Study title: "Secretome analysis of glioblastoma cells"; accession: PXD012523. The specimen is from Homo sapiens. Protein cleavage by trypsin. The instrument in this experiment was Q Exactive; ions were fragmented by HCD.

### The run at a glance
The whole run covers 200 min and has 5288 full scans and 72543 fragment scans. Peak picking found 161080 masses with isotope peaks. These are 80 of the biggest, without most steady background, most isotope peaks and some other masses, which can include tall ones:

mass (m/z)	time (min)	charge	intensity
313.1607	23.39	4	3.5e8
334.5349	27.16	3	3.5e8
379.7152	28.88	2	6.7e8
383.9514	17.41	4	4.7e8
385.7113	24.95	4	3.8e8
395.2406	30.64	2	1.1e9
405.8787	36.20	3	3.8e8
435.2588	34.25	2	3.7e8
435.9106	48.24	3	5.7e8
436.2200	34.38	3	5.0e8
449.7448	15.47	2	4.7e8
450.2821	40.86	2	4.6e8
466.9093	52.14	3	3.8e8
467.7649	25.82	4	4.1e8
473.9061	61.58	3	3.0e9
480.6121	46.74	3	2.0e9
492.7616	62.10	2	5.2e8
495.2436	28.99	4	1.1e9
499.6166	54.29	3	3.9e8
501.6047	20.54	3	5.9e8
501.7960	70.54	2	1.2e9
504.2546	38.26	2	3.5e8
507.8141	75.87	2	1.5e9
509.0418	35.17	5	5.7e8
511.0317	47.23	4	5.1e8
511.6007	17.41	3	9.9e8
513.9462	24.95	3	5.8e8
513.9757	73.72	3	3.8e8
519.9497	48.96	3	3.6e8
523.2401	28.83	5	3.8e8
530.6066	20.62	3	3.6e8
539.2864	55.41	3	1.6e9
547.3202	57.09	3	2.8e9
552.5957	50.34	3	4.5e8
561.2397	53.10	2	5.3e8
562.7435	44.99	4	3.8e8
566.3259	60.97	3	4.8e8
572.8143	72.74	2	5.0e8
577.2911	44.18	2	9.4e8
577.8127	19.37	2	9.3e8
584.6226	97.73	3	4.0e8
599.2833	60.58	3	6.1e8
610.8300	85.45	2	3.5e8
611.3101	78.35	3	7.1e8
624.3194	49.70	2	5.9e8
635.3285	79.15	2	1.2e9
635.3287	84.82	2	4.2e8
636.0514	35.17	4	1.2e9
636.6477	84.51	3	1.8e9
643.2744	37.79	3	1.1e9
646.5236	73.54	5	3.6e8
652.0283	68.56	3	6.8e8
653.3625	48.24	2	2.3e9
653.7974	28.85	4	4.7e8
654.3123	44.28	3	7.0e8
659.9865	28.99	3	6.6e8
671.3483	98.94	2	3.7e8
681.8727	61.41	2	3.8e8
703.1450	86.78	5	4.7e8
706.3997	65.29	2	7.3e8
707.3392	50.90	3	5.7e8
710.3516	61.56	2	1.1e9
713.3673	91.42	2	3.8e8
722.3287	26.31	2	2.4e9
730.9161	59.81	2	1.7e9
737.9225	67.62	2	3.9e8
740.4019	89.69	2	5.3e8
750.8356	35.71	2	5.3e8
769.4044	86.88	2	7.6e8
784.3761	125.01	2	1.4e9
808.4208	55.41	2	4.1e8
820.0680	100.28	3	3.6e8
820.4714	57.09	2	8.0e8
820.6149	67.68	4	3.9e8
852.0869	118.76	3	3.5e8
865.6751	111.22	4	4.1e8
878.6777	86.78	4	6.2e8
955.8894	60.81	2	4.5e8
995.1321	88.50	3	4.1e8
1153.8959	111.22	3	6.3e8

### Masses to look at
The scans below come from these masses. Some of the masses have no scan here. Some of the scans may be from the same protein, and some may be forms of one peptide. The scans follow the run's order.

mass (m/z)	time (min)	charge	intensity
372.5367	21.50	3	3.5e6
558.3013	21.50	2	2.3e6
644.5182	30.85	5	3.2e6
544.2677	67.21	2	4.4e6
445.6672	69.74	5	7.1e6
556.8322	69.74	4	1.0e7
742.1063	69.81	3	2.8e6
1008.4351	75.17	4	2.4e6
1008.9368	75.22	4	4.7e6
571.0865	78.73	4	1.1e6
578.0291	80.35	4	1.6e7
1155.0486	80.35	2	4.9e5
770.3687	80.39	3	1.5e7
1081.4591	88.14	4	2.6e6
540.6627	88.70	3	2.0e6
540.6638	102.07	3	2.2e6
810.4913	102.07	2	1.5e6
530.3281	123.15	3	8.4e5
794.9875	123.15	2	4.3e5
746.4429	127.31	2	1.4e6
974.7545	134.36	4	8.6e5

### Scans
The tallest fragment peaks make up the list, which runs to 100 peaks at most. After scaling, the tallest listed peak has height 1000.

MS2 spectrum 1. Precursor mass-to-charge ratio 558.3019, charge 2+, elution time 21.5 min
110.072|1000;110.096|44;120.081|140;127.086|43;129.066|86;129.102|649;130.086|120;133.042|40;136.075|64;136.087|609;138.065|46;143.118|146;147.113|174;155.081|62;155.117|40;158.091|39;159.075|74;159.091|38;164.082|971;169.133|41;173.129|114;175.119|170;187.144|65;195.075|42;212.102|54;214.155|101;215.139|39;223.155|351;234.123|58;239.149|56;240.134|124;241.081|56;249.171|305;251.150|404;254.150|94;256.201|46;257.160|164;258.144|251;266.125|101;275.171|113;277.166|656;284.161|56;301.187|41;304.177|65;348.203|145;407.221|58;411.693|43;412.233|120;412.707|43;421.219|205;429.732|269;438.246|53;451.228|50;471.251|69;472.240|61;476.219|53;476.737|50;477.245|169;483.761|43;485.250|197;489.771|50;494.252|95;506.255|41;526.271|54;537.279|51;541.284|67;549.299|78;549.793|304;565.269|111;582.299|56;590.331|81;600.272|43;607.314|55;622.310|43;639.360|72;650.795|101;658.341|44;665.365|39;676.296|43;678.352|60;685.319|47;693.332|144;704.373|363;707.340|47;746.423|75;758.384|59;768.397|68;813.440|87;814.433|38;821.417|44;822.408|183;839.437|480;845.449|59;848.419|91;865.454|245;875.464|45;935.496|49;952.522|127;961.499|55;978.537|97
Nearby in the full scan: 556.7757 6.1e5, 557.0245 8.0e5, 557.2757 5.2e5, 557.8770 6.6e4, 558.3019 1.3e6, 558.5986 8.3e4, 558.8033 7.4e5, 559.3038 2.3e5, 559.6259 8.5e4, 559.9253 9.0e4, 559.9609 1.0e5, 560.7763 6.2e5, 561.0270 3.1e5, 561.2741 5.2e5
Peak identities:
- y1 +K, 147.113
- y2 +Q, 275.171
- y3 +H, 412.233
- y4 +N, 526.271
- y5 +L, 639.360
- y6 +E, 768.397
- y7 +A, 839.437
- y8 +L, 952.522
- b1 +[+26.0157]-H, 164.082
- b2 +L, 277.166
- b3 +A, 348.203
- b4 +E, 477.245
- b5 +L, 590.331
- b6 +N, 704.373
- b7²⁺ +H, 421.219
- b8²⁺ +Q, 485.250
- y1-H2O, 129.102
- y1-NH3, 130.086
- y2-H2O, 257.160
- y2-NH3, 258.144
- y7-NH3, 822.408
- y8-NH3, 935.496
- b7-NH3²⁺, 412.707
- b8-NH3²⁺, 476.737
- a1, 136.087
- a2, 249.171
- p-H2O²⁺, 549.299
- p-NH3²⁺, 549.793
- HQ internal, 266.125
- imm(H), 110.072
Likeliest peptide: [+26.0157]-HLAELNHQK (probable)

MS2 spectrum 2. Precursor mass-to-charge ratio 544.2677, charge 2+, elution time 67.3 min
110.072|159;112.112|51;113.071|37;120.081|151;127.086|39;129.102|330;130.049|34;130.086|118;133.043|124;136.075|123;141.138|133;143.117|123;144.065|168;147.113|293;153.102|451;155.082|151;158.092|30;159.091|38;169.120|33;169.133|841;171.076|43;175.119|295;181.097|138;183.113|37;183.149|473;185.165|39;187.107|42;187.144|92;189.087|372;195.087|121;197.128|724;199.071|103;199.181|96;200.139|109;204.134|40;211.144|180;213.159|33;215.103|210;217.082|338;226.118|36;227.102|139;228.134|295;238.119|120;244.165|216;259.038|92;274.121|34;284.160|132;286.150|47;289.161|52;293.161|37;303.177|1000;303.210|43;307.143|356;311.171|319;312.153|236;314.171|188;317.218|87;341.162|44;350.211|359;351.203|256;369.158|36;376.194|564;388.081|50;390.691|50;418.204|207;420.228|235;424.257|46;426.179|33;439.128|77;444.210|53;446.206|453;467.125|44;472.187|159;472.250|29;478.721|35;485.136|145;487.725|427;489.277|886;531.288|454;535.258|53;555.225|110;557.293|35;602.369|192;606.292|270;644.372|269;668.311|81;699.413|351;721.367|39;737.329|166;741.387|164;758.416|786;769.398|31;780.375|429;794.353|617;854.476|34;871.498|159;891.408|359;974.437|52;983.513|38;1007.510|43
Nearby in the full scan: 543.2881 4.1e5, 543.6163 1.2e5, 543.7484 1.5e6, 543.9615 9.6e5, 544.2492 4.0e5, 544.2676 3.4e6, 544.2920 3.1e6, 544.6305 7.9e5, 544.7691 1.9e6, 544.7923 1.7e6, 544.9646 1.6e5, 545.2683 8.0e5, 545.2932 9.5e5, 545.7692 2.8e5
Peak identities: -
Likeliest peptide: not identified

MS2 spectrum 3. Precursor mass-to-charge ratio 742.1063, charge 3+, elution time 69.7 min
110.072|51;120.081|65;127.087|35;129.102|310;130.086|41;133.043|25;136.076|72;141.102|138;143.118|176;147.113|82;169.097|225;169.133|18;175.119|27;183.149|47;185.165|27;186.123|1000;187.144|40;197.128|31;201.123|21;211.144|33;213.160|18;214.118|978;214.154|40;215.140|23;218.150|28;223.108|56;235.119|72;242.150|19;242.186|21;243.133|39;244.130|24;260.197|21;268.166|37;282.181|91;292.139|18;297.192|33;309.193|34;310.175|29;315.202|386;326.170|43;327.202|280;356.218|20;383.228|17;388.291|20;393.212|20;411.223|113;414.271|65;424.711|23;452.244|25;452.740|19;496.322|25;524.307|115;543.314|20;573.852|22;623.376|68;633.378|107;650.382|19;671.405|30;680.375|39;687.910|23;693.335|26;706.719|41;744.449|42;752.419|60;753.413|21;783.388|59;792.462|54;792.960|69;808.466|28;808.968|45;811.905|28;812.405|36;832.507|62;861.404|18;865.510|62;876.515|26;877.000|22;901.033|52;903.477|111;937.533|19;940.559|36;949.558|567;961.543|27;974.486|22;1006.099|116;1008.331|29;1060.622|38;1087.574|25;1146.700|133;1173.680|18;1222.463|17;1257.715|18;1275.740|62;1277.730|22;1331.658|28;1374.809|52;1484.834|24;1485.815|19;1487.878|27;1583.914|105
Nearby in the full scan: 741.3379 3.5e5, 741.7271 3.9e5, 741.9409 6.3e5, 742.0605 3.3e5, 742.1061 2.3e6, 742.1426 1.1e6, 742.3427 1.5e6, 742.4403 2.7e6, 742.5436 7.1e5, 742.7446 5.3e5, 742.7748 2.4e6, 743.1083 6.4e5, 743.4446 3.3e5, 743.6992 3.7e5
Peak identities:
- y1 +K, 147.113
- y2 +A, 218.150
- y3 +P, 315.202
- y4 +V, 414.271
- y5 +E, 543.314
- y6 +H, 680.375
- y7 +K, 808.466
- y10 +PIK, 1146.700
- y10²⁺, 573.852
- y11 +E, 1275.740
- y12 +V, 1374.809
- y12²⁺, 687.910
- y13²⁺ +L, 744.449
- y14²⁺ +E, 808.968
- y15²⁺ +L, 865.510
- y16²⁺ +A, 901.033
- y17³⁺ +P, 633.378
- y18²⁺ +I, 1006.099
- b2 +NV, 214.118
- b3 +I, 327.202
- y1-H2O, 129.102
- y1-NH3, 130.086
- y2-NH3, 201.123
- y3-H2O, 297.192
- y17-H2O²⁺, 940.559
- b3-H2O, 309.193
- b3-NH3, 310.175
- a2, 186.123
- PA-CO internal, 141.102
- PA internal, 169.097
- VP-CO internal, 169.133
- IP-CO internal, 183.149
- VI-CO internal, 185.165
- VP internal, 197.128
- IP internal, 211.144
- VI internal, 213.160
- LE-CO internal, 215.140
- IK internal, 242.186
- LE internal, 243.133
- VPA internal, 268.166
- IPA internal, 282.181
- VEP internal, 326.170
- LEL internal, 356.218
- PALE internal, 411.223
- PALEL internal, 524.307
- PALELV internal, 623.376
- imm(H), 110.072
Likeliest peptide: NVIPALELVEPIKKHEVPAK (confident)

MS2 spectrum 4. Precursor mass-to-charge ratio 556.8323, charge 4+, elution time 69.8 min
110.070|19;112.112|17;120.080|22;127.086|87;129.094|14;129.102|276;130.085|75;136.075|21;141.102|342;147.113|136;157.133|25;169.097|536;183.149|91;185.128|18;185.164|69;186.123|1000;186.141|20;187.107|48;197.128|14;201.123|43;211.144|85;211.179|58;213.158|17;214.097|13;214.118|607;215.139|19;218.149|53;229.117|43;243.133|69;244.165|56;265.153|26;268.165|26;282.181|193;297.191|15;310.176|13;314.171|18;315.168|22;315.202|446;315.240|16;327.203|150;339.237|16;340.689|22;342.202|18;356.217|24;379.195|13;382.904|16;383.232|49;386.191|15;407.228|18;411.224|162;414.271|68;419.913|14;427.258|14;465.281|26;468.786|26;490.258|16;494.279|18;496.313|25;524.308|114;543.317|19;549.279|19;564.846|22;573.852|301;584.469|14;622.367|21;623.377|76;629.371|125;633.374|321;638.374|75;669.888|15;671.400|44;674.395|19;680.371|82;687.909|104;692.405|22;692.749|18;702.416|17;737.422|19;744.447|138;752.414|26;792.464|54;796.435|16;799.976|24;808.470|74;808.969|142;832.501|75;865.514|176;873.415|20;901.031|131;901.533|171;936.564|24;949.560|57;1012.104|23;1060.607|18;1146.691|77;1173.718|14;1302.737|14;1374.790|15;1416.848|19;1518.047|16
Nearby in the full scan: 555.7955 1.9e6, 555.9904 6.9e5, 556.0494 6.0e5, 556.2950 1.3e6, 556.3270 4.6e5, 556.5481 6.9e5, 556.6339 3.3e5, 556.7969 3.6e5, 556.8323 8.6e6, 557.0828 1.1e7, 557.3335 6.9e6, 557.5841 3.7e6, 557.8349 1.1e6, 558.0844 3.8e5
Same neutral mass as scan 3, at another charge and at about the same time. Recurring here: scan 3's y10, y10²⁺, y12²⁺, y13²⁺, y14²⁺, y15²⁺, y16²⁺ and y17³⁺.
Peak identities:
- y1 +K, 147.113
- y2 +A, 218.149
- y3 +P, 315.202
- y4 +V, 414.271
- y5 +E, 543.317
- y6 +H, 680.371
- y6²⁺, 340.689
- y7 +K, 808.470
- y8 +K, 936.564
- y8²⁺, 468.786
- y10 +PI, 1146.691
- y10²⁺, 573.852
- y10³⁺, 382.904
- y11²⁺ +E, 638.374
- y12²⁺ +V, 687.909
- y13²⁺ +L, 744.447
- y14²⁺ +E, 808.969
- y15²⁺ +L, 865.514
- y16²⁺ +A, 901.031
- y17³⁺ +P, 633.374
- b2 +NV, 214.118
- b3 +I, 327.203
- b7, 737.422
- b9 +LV, 949.560
- b13, 1416.848
- y1-H2O, 129.102
- y1-NH3, 130.085
- y2-NH3, 201.123
- y3-H2O, 297.191
- y10-H2O²⁺, 564.846
- y11-H2O²⁺, 629.371
- b3-NH3, 310.176
- b4-NH3, 407.228
- b10-H2O, 1060.607
- a2, 186.123
- PA-CO internal, 141.102
- AL-CO internal, 157.133
- PA internal, 169.097
- IP-CO internal, 183.149
- AL internal, 185.128
- VI-CO internal, 185.164
- VP internal, 197.128
- IP internal, 211.144
- VI internal, 213.158
- LE-CO internal, 215.139
- VE internal, 229.117
- LE internal, 243.133
- VPA internal, 268.165
- IPA internal, 282.181
- ALE internal, 314.171
- PIK internal, 339.237
- ELV internal, 342.202
- LEL internal, 356.217
- PALE internal, 411.224
- ALEL internal, 427.258
- PALEL internal, 524.308
- PALELV internal, 623.377
- imm(H), 110.070
- y16²⁺ iso1, 901.533
Likeliest peptide: NVIPALELVEPIKKHEVPAK (confident)

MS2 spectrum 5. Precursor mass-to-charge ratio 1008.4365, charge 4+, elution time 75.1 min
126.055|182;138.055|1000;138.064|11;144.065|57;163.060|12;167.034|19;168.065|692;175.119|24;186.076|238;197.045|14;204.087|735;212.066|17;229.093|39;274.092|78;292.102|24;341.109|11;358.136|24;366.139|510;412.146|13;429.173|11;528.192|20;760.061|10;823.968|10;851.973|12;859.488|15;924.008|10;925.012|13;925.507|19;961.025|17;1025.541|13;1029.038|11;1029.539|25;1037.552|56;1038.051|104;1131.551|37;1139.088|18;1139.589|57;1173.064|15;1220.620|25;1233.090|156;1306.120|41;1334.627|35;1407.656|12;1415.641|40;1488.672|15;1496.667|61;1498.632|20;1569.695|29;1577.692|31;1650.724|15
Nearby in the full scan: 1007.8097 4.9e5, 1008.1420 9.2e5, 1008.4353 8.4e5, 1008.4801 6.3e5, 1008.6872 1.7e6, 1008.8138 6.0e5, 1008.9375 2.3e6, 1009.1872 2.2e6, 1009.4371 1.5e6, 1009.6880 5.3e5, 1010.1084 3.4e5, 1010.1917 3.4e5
Peak identities: -
Likeliest peptide: no peptide assigned

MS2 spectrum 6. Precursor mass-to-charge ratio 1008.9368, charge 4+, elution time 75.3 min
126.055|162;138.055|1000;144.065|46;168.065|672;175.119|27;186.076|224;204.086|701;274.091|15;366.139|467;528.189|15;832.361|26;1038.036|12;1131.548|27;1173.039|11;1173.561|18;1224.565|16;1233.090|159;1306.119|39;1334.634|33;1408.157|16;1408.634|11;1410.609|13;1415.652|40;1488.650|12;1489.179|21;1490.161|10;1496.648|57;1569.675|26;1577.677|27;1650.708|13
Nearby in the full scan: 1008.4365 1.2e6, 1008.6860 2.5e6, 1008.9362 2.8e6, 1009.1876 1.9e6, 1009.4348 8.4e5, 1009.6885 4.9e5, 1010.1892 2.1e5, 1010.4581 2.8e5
Peak identities: -
Likeliest peptide: unidentified

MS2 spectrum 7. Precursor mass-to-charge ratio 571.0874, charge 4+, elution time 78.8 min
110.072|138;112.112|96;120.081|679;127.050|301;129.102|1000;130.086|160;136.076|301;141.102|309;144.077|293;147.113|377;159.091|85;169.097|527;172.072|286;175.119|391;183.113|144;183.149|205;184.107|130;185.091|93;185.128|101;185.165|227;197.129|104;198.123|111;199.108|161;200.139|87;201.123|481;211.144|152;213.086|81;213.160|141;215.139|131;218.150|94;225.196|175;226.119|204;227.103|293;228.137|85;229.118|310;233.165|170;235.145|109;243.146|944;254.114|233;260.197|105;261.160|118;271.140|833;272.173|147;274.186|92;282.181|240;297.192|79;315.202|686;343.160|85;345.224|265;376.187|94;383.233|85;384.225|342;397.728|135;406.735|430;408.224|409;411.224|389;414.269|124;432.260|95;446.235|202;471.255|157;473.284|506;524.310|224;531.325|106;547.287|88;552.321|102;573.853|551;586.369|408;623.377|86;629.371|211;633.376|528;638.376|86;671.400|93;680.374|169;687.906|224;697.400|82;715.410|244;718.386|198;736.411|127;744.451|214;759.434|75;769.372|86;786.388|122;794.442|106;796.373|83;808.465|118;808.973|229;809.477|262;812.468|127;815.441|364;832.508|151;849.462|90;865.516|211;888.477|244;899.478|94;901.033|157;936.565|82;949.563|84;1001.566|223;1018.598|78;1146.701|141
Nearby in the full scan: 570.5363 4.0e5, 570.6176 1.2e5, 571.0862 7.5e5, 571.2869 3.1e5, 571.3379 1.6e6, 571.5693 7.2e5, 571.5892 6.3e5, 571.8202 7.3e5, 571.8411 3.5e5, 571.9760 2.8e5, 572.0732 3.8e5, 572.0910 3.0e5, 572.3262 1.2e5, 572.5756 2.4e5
Against scan 4, the neutral mass is about 57.02 Da heavier. Recurring here: that scan's y10²⁺, y11²⁺, y12²⁺, y13²⁺, y14²⁺, y15²⁺, y16²⁺ and y17³⁺. Moved by the same mass: that scan's b2 to 271.140, b3 to 384.225, b7 to 794.442.
Peak identities:
- y1 +K, 147.113
- y2 +A, 218.150
- y3 +P, 315.202
- y4 +V, 414.269
- y6 +HE, 680.374
- y7 +K, 808.465
- y8 +K, 936.565
- y10 +PI, 1146.701
- y10²⁺, 573.853
- y11²⁺ +E, 638.376
- y12²⁺ +V, 687.906
- y13²⁺ +L, 744.451
- y14²⁺ +E, 808.973
- y15²⁺ +L, 865.516
- y16²⁺ +A, 901.033
- y17²⁺ +P, 949.563
- y17³⁺, 633.376
- b1 +[+57.0215]-N, 172.072
- b2 +V, 271.140
- b3 +I, 384.225
- b7, 794.442
- y1-H2O, 129.102
- y1-NH3, 130.086
- y2-H2O, 200.139
- y2-NH3, 201.123
- y3-H2O, 297.192
- y11-H2O²⁺, 629.371
- b2-NH3, 254.114
- a1, 144.077
- a2, 243.146
- IPA internal, 282.181
- PALE internal, 411.224
- PALEL internal, 524.310
- PALELV internal, 623.377
- imm(H), 110.072
- y14²⁺ iso1, 809.477
Likeliest peptide: [+57.0215]-NVIPALELVEPIKKHEVPAK (probable)

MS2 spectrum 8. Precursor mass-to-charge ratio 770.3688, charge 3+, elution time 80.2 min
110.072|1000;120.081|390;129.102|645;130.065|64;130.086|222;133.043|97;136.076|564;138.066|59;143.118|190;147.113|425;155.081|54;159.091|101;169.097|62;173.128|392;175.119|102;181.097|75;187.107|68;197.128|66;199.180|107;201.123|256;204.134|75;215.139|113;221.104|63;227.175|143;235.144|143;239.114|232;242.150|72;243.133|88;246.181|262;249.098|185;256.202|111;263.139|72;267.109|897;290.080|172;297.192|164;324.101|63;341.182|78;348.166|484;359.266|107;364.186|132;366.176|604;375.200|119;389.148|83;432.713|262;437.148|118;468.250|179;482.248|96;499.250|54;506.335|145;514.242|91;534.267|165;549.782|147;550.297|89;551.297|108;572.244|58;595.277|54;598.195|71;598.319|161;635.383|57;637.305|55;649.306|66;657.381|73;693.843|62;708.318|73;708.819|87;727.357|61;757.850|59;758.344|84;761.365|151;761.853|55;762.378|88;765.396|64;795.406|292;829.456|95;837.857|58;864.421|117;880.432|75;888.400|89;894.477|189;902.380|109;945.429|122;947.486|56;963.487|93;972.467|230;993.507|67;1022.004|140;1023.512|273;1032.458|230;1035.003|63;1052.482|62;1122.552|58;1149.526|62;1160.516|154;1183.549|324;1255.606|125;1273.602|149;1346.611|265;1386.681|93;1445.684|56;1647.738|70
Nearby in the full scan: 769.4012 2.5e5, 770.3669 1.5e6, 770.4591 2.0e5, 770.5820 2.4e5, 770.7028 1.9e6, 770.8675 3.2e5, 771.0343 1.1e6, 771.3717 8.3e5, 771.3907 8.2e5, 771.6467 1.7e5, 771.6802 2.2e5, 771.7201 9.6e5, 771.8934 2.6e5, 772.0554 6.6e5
Peak identities:
- y1 +K, 147.113
- y2 +V, 246.181
- y3 +L, 359.266
- y4 +F, 506.335
- y5 +E, 635.383
- y6 +C[+57.0215], 795.406
- y7 +V, 894.477
- y8 +E, 1023.512
- y9 +C[+57.0215], 1183.549
- y10 +Y, 1346.611
- y11 +V, 1445.684
- y13 +SD, 1647.738
- y16²⁺ +PAK, 972.467
- y17²⁺ +V, 1022.004
- b2 +HE, 267.109
- b3 +V, 366.176
- b5 +PA, 534.267
- b7²⁺ +KS, 375.200
- b8 +D, 864.421
- b8²⁺, 432.713
- b9 +V, 963.487
- b9²⁺, 482.248
- b12²⁺ +YC[+57.0215]E, 708.318
- b13²⁺ +V, 757.850
- b14²⁺ +C[+57.0215], 837.857
- b15²⁺ +E, 902.380
- b17²⁺ +FL, 1032.458
- y1-H2O, 129.102
- y1-NH3, 130.086
- b2-H2O, 249.098
- b3-H2O, 348.166
- a2, 239.114
- PA internal, 169.097
- VP internal, 197.128
- VY-CO internal, 235.144
- VY internal, 263.139
- C[+57.0215]E internal, 290.080
- PAK internal, 297.192
- YC[+57.0215] internal, 324.101
- C[+57.0215]EV internal, 389.148
- C[+57.0215]EF internal, 437.148
- PAKSD internal, 499.250
- PAKSDV internal, 598.319
- imm(H), 110.072
- imm(F), 120.081
- imm(C(cam)), 133.043
- imm(Y), 136.076
- b12²⁺ iso1, 708.819
Likeliest peptide: HEVPAKSDVYC[+57.0215]EVC[+57.0215]EFLVK (confident)

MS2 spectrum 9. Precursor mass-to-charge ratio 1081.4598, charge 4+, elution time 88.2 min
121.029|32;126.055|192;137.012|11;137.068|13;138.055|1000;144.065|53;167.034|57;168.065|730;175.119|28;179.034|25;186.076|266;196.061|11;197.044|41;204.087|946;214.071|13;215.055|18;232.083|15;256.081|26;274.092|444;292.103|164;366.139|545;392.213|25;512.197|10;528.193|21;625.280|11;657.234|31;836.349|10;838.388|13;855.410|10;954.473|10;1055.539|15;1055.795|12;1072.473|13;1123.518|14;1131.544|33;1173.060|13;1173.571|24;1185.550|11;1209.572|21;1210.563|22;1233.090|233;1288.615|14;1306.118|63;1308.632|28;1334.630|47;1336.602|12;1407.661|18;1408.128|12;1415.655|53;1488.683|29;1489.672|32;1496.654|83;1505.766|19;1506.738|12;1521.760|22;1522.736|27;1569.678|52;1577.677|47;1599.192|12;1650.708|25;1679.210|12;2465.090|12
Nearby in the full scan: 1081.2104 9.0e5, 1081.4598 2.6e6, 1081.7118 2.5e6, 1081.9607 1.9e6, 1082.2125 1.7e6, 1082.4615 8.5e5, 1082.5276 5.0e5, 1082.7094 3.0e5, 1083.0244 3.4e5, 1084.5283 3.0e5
Peak identities: -
Likeliest peptide: no reliable match

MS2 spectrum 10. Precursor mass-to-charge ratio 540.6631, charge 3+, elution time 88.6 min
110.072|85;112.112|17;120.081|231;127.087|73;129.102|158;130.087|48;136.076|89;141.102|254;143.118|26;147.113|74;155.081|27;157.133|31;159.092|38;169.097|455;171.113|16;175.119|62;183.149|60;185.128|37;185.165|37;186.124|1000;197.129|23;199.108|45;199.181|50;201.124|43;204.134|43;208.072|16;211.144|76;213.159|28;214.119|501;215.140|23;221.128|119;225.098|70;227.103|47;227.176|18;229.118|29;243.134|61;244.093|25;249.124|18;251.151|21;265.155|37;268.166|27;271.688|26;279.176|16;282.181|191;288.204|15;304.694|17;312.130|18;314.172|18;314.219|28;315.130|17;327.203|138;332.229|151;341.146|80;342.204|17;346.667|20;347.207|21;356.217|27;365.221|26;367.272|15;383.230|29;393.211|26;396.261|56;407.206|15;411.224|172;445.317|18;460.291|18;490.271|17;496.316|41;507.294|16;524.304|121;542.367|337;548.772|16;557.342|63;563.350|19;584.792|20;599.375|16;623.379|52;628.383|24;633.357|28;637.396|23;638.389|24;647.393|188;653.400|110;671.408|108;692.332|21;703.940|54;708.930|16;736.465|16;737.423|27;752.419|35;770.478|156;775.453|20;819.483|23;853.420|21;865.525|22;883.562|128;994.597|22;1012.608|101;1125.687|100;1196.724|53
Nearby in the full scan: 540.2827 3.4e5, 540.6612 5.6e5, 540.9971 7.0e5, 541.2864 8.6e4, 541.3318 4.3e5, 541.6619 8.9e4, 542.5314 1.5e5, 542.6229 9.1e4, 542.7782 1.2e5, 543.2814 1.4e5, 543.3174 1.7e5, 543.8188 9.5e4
Relative to scan 3, this peptide measures about 604.33 Da lighter. The peaks in common include scan 3's b2, b3 and y1. Moved by the same mass, divided by the ion's charge: that scan's y10 to 542.367 (y4 here), y10²⁺ to 271.688 (y4²⁺ here), y11 to 671.408 (y5 here), y12 to 770.478 (y6 here), y15²⁺ to 563.350 (y9²⁺ here).
Peak identities:
- y1 +K, 147.113
- y2 +K[+57.0215], 332.229
- y3 +I, 445.317
- y4 +P, 542.367
- y4²⁺, 271.688
- y5 +E, 671.408
- y6 +V, 770.478
- y7 +L, 883.562
- y8 +E, 1012.608
- y9 +L, 1125.687
- y9²⁺, 563.350
- y10 +A, 1196.724
- y11²⁺ +P, 647.393
- y12²⁺ +I, 703.940
- b2 +NV, 214.119
- b3 +I, 327.203
- b7, 737.423
- y1-H2O, 129.102
- y1-NH3, 130.087
- y2-H2O, 314.219
- y5-H2O, 653.400
- y8-H2O, 994.597
- y11-H2O²⁺, 638.389
- a2, 186.124
- PA-CO internal, 141.102
- AL-CO internal, 157.133
- PA internal, 169.097
- IP-CO internal, 183.149
- AL internal, 185.128
- VI-CO internal, 185.165
- EP-CO internal, 199.108
- VE-CO internal, 201.124
- IP internal, 211.144
- VI internal, 213.159
- LE-CO internal, 215.140
- EP internal, 227.103
- VE internal, 229.118
- LE internal, 243.134
- IPA internal, 282.181
- ALE internal, 314.172
- ELV internal, 342.204
- LEL internal, 356.217
- PIK[+57.0215] internal, 396.261
- PALE internal, 411.224
- PALEL internal, 524.304
- PALELV internal, 623.379
Likeliest peptide: NVIPALELVEPIK[+57.0215]K (likely)

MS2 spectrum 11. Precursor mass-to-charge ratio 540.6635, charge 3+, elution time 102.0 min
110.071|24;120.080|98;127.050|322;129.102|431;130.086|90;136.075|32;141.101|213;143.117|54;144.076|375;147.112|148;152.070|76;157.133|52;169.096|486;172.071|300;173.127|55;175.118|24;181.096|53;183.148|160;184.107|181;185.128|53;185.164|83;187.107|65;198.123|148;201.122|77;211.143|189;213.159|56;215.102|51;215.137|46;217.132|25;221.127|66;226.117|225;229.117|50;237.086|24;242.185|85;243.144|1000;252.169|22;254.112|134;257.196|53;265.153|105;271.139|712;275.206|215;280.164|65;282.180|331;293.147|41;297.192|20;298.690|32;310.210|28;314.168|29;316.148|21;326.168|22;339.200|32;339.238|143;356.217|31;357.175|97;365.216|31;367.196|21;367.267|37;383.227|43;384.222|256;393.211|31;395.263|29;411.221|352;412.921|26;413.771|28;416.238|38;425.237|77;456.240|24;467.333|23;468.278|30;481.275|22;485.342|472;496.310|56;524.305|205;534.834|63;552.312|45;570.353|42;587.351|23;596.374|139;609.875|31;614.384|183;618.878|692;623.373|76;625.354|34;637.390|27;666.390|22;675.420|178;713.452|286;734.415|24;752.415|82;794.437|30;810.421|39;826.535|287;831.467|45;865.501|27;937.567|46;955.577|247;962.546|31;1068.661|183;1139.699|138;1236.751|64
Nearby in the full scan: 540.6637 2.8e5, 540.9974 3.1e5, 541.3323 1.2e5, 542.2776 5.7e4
Compared with scan 7, the neutral mass is about 661.35 Da lighter. Recurring here: that scan's b1, b2, b3, b7 and y1. Moved by the same mass, divided by the ion's charge: scan 7's y8 to 275.206 (y2 here), y10 to 485.342 (y4 here), y13²⁺ to 413.771 (y7²⁺ here), y15²⁺ to 534.834 (y9²⁺ here), y16²⁺ to 570.353 (y10²⁺ here).
Peak identities:
- y1 +K, 147.112
- y2 +K, 275.206
- y4 +PI, 485.342
- y5 +E, 614.384
- y6 +V, 713.452
- y7 +L, 826.535
- y7²⁺, 413.771
- y8 +E, 955.577
- y9 +L, 1068.661
- y9²⁺, 534.834
- y10 +A, 1139.699
- y10²⁺, 570.353
- y11 +P, 1236.751
- y11²⁺, 618.878
- y11³⁺, 412.921
- y12²⁺ +I, 675.420
- b1 +[+57.0215]-N, 172.071
- b2 +V, 271.139
- b3 +I, 384.222
- b4 +P, 481.275
- b5 +A, 552.312
- b7 +LE, 794.437
- y1-H2O, 129.102
- y1-NH3, 130.086
- y2-H2O, 257.196
- y4-H2O, 467.333
- y5-H2O, 596.374
- y5-H2O²⁺, 298.690
- y8-H2O, 937.567
- y11-H2O²⁺, 609.875
- b2-NH3, 254.112
- b3-NH3, 367.196
- a1, 144.076
- a2, 243.144
- PA-CO internal, 141.101
- AL-CO internal, 157.133
- PA internal, 169.096
- IP-CO internal, 183.148
- AL internal, 185.128
- VI-CO internal, 185.164
- VE-CO internal, 201.122
- IP internal, 211.143
- VI internal, 213.159
- VE internal, 229.117
- IK internal, 242.185
- IPA internal, 282.180
- VIP internal, 310.210
- ALE internal, 314.168
- VEP internal, 326.168
- PIK internal, 339.238
- LEL internal, 356.217
- IPAL internal, 395.263
- PALE internal, 411.221
- EPIK internal, 468.278
- PALEL internal, 524.305
- PALELV internal, 623.373
Likeliest peptide: [+57.0215]-NVIPALELVEPIKK (probable)

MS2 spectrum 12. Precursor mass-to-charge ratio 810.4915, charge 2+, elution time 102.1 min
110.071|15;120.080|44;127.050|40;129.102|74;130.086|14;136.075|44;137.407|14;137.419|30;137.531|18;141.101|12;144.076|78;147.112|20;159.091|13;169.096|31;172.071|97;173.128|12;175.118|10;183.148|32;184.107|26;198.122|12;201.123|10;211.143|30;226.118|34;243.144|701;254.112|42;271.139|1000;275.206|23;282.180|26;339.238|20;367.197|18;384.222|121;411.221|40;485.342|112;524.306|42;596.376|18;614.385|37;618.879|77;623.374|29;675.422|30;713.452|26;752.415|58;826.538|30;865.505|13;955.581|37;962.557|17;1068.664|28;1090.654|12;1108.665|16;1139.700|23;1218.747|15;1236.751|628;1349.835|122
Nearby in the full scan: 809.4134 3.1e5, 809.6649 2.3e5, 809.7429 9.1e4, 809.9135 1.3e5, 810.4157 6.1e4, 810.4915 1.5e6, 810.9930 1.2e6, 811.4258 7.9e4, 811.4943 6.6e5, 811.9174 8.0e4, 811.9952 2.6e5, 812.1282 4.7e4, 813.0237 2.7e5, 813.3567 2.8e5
The same neutral mass as scan 11, at another charge and at about the same time. The peaks in common include scan 11's y6, y7, y8, y9, y10, y11, y11²⁺ and y12²⁺.
Peak identities:
- y1 +K, 147.112
- y2 +K, 275.206
- y4 +PI, 485.342
- y5 +E, 614.385
- y6 +V, 713.452
- y7 +L, 826.538
- y8 +E, 955.581
- y9 +L, 1068.664
- y10 +A, 1139.700
- y11 +P, 1236.751
- y11²⁺, 618.879
- y12 +I, 1349.835
- y12²⁺, 675.422
- b1 +[+57.0215]-N, 172.071
- b2 +V, 271.139
- b3 +I, 384.222
- y1-H2O, 129.102
- y1-NH3, 130.086
- y5-H2O, 596.376
- y11-H2O, 1218.747
- b2-NH3, 254.112
- b3-NH3, 367.197
- a1, 144.076
- a2, 243.144
- PA-CO internal, 141.101
- PA internal, 169.096
- IP-CO internal, 183.148
- IP internal, 211.143
- IPA internal, 282.180
- PIK internal, 339.238
- PALE internal, 411.221
- PALEL internal, 524.306
- PALELV internal, 623.374
Likeliest peptide: [+57.0215]-NVIPALELVEPIKK (likely)

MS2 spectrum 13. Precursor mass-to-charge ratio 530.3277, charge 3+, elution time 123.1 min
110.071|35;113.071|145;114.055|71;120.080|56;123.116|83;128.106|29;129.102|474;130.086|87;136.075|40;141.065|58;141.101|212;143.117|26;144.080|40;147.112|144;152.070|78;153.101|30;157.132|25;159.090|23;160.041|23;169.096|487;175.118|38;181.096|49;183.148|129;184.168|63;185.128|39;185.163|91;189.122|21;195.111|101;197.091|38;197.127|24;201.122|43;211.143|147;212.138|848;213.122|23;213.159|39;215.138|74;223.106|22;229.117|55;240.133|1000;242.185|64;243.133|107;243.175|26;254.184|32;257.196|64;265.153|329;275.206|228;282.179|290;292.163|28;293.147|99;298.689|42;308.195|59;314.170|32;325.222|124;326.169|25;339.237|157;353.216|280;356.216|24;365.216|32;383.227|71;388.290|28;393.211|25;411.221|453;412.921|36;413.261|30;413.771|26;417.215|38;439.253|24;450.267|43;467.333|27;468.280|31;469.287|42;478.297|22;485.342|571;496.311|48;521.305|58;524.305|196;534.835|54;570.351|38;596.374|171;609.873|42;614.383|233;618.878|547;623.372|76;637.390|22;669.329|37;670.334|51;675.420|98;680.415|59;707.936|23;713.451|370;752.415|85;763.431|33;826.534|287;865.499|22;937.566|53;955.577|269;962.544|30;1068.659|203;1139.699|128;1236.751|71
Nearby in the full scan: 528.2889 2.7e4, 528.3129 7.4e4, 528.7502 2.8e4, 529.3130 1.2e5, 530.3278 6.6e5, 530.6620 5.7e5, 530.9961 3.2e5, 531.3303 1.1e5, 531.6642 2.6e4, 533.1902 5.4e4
Relative to scan 11, the neutral mass is about 31.01 Da lighter. Shared peaks include scan 11's y9, y9²⁺, y10, y10²⁺, y11, y11²⁺, y11³⁺ and y12²⁺. Shifted by that mass: scan 11's b1 to 141.065, b2 to 240.133, b3 to 353.216, b4 to 450.267, b5 to 521.305.
Peak identities:
- y1 +K, 147.112
- y2 +K, 275.206
- y3 +I, 388.290
- y4 +P, 485.342
- y4²⁺, 243.175
- y5 +E, 614.383
- y6 +V, 713.451
- y7 +L, 826.534
- y7²⁺, 413.771
- y8 +E, 955.577
- y9 +L, 1068.659
- y9²⁺, 534.835
- y10 +A, 1139.699
- y10²⁺, 570.351
- y11 +P, 1236.751
- y11²⁺, 618.878
- y11³⁺, 412.921
- y12²⁺ +I, 675.420
- b1 +[+26.0157]-N, 141.065
- b2 +V, 240.133
- b3 +I, 353.216
- b4 +P, 450.267
- b5 +A, 521.305
- b7 +LE, 763.431
- y1-H2O, 129.102
- y1-NH3, 130.086
- y2-H2O, 257.196
- y4-H2O, 467.333
- y5-H2O, 596.374
- y5-H2O²⁺, 298.689
- y8-H2O, 937.566
- y8-H2O²⁺, 469.287
- y11-H2O²⁺, 609.873
- b2-NH3, 223.106
- a1, 113.071
- a2, 212.138
- a3, 325.222
- PA-CO internal, 141.101
- AL-CO internal, 157.132
- PA internal, 169.096
- IP-CO internal, 183.148
- AL internal, 185.128
- VI-CO internal, 185.163
- VE-CO internal, 201.122
- IP internal, 211.143
- VI internal, 213.159
- LE-CO internal, 215.138
- VE internal, 229.117
- IK internal, 242.185
- LE internal, 243.133
- IPA internal, 282.179
- ALE internal, 314.170
- VEP internal, 326.169
- PIK internal, 339.237
- LEL internal, 356.216
- PALE internal, 411.221
- LVEP internal, 439.253
- EPIK internal, 468.280
- PALEL internal, 524.305
- PALELV internal, 623.372
Likeliest peptide: [+26.0157]-NVIPALELVEPIKK (probable)

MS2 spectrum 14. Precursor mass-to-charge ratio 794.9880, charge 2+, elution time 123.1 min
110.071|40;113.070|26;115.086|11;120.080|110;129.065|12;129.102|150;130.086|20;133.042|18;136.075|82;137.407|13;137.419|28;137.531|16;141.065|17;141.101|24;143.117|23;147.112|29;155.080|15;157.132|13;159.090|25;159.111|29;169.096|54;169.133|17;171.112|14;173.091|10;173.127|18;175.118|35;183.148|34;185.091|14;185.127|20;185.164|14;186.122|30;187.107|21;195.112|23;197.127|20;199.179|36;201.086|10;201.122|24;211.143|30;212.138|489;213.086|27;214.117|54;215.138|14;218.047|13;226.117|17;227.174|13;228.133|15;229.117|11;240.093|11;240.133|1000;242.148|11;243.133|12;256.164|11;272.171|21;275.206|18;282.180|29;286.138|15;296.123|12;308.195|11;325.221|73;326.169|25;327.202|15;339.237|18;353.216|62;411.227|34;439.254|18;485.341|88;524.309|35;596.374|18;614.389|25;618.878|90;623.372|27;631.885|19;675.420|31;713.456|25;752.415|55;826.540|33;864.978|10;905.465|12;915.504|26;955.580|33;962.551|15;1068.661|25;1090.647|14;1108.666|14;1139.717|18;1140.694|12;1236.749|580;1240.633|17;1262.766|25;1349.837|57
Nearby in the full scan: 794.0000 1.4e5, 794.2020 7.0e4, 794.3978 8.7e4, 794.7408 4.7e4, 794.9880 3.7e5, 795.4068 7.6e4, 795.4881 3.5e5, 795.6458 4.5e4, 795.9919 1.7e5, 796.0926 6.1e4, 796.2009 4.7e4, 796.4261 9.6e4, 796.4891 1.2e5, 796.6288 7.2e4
The same neutral mass as scan 13, in a different charge state and at about the same time. Shared peaks include scan 13's y5, y6, y7, y8, y9, y11, y11²⁺ and y12²⁺.
Peak identities:
- y1 +K, 147.112
- y2 +K, 275.206
- y4 +PI, 485.341
- y5 +E, 614.389
- y6 +V, 713.456
- y7 +L, 826.540
- y8 +E, 955.580
- y9 +L, 1068.661
- y11 +PA, 1236.749
- y11²⁺, 618.878
- y12 +I, 1349.837
- y12²⁺, 675.420
- b1 +[+26.0157]-N, 141.065
- b2 +V, 240.133
- b3 +I, 353.216
- y1-H2O, 129.102
- y1-NH3, 130.086
- y5-H2O, 596.374
- a1, 113.070
- a2, 212.138
- a3, 325.221
- PA-CO internal, 141.101
- AL-CO internal, 157.132
- PA internal, 169.096
- IP-CO internal, 183.148
- AL internal, 185.127
- VE-CO internal, 201.122
- IP internal, 211.143
- LE-CO internal, 215.138
- VE internal, 229.117
- LE internal, 243.133
- IPA internal, 282.180
- VEP internal, 326.169
- PIK internal, 339.237
- LVEP internal, 439.254
- PALEL internal, 524.309
- PALELV internal, 623.372
Likeliest peptide: [+26.0157]-NVIPALELVEPIKK (probable)

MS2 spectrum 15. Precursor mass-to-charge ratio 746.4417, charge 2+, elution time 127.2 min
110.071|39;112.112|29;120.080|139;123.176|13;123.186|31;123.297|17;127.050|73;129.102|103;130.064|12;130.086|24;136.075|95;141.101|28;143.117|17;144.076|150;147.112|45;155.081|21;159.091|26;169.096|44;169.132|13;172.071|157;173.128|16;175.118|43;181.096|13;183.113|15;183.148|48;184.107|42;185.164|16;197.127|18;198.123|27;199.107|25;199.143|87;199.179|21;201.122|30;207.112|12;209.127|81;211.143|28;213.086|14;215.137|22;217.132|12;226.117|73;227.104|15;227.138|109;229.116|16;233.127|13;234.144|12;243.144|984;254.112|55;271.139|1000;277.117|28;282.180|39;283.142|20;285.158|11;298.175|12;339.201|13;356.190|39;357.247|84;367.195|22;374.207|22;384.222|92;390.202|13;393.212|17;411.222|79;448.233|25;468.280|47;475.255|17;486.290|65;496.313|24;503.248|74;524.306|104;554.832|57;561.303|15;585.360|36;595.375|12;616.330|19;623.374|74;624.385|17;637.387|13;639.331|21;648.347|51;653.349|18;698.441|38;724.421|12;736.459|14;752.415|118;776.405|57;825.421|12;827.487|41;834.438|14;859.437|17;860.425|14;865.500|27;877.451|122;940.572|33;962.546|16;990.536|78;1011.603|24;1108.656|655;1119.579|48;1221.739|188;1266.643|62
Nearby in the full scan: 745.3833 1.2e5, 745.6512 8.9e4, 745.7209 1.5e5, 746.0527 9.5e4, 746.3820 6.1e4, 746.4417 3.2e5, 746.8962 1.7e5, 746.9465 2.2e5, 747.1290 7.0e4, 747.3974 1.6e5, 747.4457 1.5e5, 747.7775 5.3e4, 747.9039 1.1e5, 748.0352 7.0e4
Relative to scan 11, this peptide measures about 128.10 Da lighter. The peaks in common include that scan's b1, b2, b3 and y1. Shifted by that mass: that scan's y4 to 357.247 (y3 here), y5 to 486.290 (y4 here), y6 to 585.360 (y5 here), y7 to 698.441 (y6 here), y8 to 827.487 (y7 here).
Peak identities:
- y1 +K, 147.112
- y3 +PI, 357.247
- y4 +E, 486.290
- y5 +V, 585.360
- y6 +L, 698.441
- y7 +E, 827.487
- y8 +L, 940.572
- y9 +A, 1011.603
- y10 +P, 1108.656
- y10²⁺, 554.832
- y11 +I, 1221.739
- b1 +[+57.0215]-N, 172.071
- b2 +V, 271.139
- b3 +I, 384.222
- y1-H2O, 129.102
- y1-NH3, 130.086
- y4-H2O, 468.280
- b2-NH3, 254.112
- b3-NH3, 367.195
- a1, 144.076
- a2, 243.144
- PA-CO internal, 141.101
- PA internal, 169.096
- IP-CO internal, 183.148
- EP-CO internal, 199.107
- VE-CO internal, 201.122
- IP internal, 211.143
- EP internal, 227.104
- VE internal, 229.116
- IPA internal, 282.180
- PALE internal, 411.222
- PALEL internal, 524.306
- PALELV internal, 623.374
Likeliest peptide: [+57.0215]-NVIPALELVEPIK (probable)

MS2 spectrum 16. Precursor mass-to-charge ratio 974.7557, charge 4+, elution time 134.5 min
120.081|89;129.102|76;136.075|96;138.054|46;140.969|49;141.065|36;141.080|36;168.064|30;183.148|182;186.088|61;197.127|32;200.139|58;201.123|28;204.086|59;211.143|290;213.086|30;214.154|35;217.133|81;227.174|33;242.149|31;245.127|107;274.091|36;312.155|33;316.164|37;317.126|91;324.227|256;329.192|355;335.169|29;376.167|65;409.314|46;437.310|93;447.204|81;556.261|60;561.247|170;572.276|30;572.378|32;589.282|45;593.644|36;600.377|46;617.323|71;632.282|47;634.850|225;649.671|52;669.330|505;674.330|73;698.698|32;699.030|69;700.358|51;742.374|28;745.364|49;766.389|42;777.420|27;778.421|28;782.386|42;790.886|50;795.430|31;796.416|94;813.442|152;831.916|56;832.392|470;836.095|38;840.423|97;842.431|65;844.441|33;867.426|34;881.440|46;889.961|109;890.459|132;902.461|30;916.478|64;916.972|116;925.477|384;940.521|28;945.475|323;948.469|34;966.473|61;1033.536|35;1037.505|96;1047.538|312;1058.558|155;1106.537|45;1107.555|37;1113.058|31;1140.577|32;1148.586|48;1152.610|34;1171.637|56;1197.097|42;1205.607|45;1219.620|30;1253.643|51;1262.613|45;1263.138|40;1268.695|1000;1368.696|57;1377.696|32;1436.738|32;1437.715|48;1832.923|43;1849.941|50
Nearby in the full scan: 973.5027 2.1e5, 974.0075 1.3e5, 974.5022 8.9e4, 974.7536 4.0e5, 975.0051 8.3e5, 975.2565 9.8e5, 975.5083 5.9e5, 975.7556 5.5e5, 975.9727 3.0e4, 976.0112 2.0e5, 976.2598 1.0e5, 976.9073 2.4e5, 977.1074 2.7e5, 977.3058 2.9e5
Peak identities: -
Likeliest peptide: unidentified

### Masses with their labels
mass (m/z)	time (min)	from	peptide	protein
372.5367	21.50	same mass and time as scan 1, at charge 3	[+26.0157]-HLAELNHQK	PSAP
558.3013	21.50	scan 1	[+26.0157]-HLAELNHQK	PSAP
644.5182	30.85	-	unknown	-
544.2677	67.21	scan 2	unknown	-
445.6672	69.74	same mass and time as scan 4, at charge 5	NVIPALELVEPIKKHEVPAK	PSAP
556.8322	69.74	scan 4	NVIPALELVEPIKKHEVPAK	PSAP
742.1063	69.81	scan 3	NVIPALELVEPIKKHEVPAK	PSAP
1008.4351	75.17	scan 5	unknown	-
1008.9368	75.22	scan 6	unknown	-
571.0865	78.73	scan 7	[+57.0215]-NVIPALELVEPIKKHEVPAK	PSAP
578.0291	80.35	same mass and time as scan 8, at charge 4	HEVPAKSDVYC[+57.0215]EVC[+57.0215]EFLVK	PSAP
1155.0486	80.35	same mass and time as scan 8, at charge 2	HEVPAKSDVYC[+57.0215]EVC[+57.0215]EFLVK	PSAP
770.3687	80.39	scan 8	HEVPAKSDVYC[+57.0215]EVC[+57.0215]EFLVK	PSAP
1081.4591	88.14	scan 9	unknown	-
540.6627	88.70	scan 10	NVIPALELVEPIK[+57.0215]K (uncertain)	PSAP, if the peptide is right
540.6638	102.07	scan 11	[+57.0215]-NVIPALELVEPIKK	PSAP
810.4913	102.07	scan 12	[+57.0215]-NVIPALELVEPIKK (uncertain)	PSAP, if the peptide is right
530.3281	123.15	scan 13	[+26.0157]-NVIPALELVEPIKK	PSAP
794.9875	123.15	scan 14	[+26.0157]-NVIPALELVEPIKK	PSAP
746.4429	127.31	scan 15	[+57.0215]-NVIPALELVEPIK	PSAP
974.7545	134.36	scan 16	unknown	-

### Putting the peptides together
- Scans 1, 3, 4, 7, 8, 11, 13, 14 and 15: 5 peptides of Prosaposin (PSAP, P07602). These scans cover residues 144-152 and 291-323 of its 524 residues. Scans 10 and 12 may belong here too.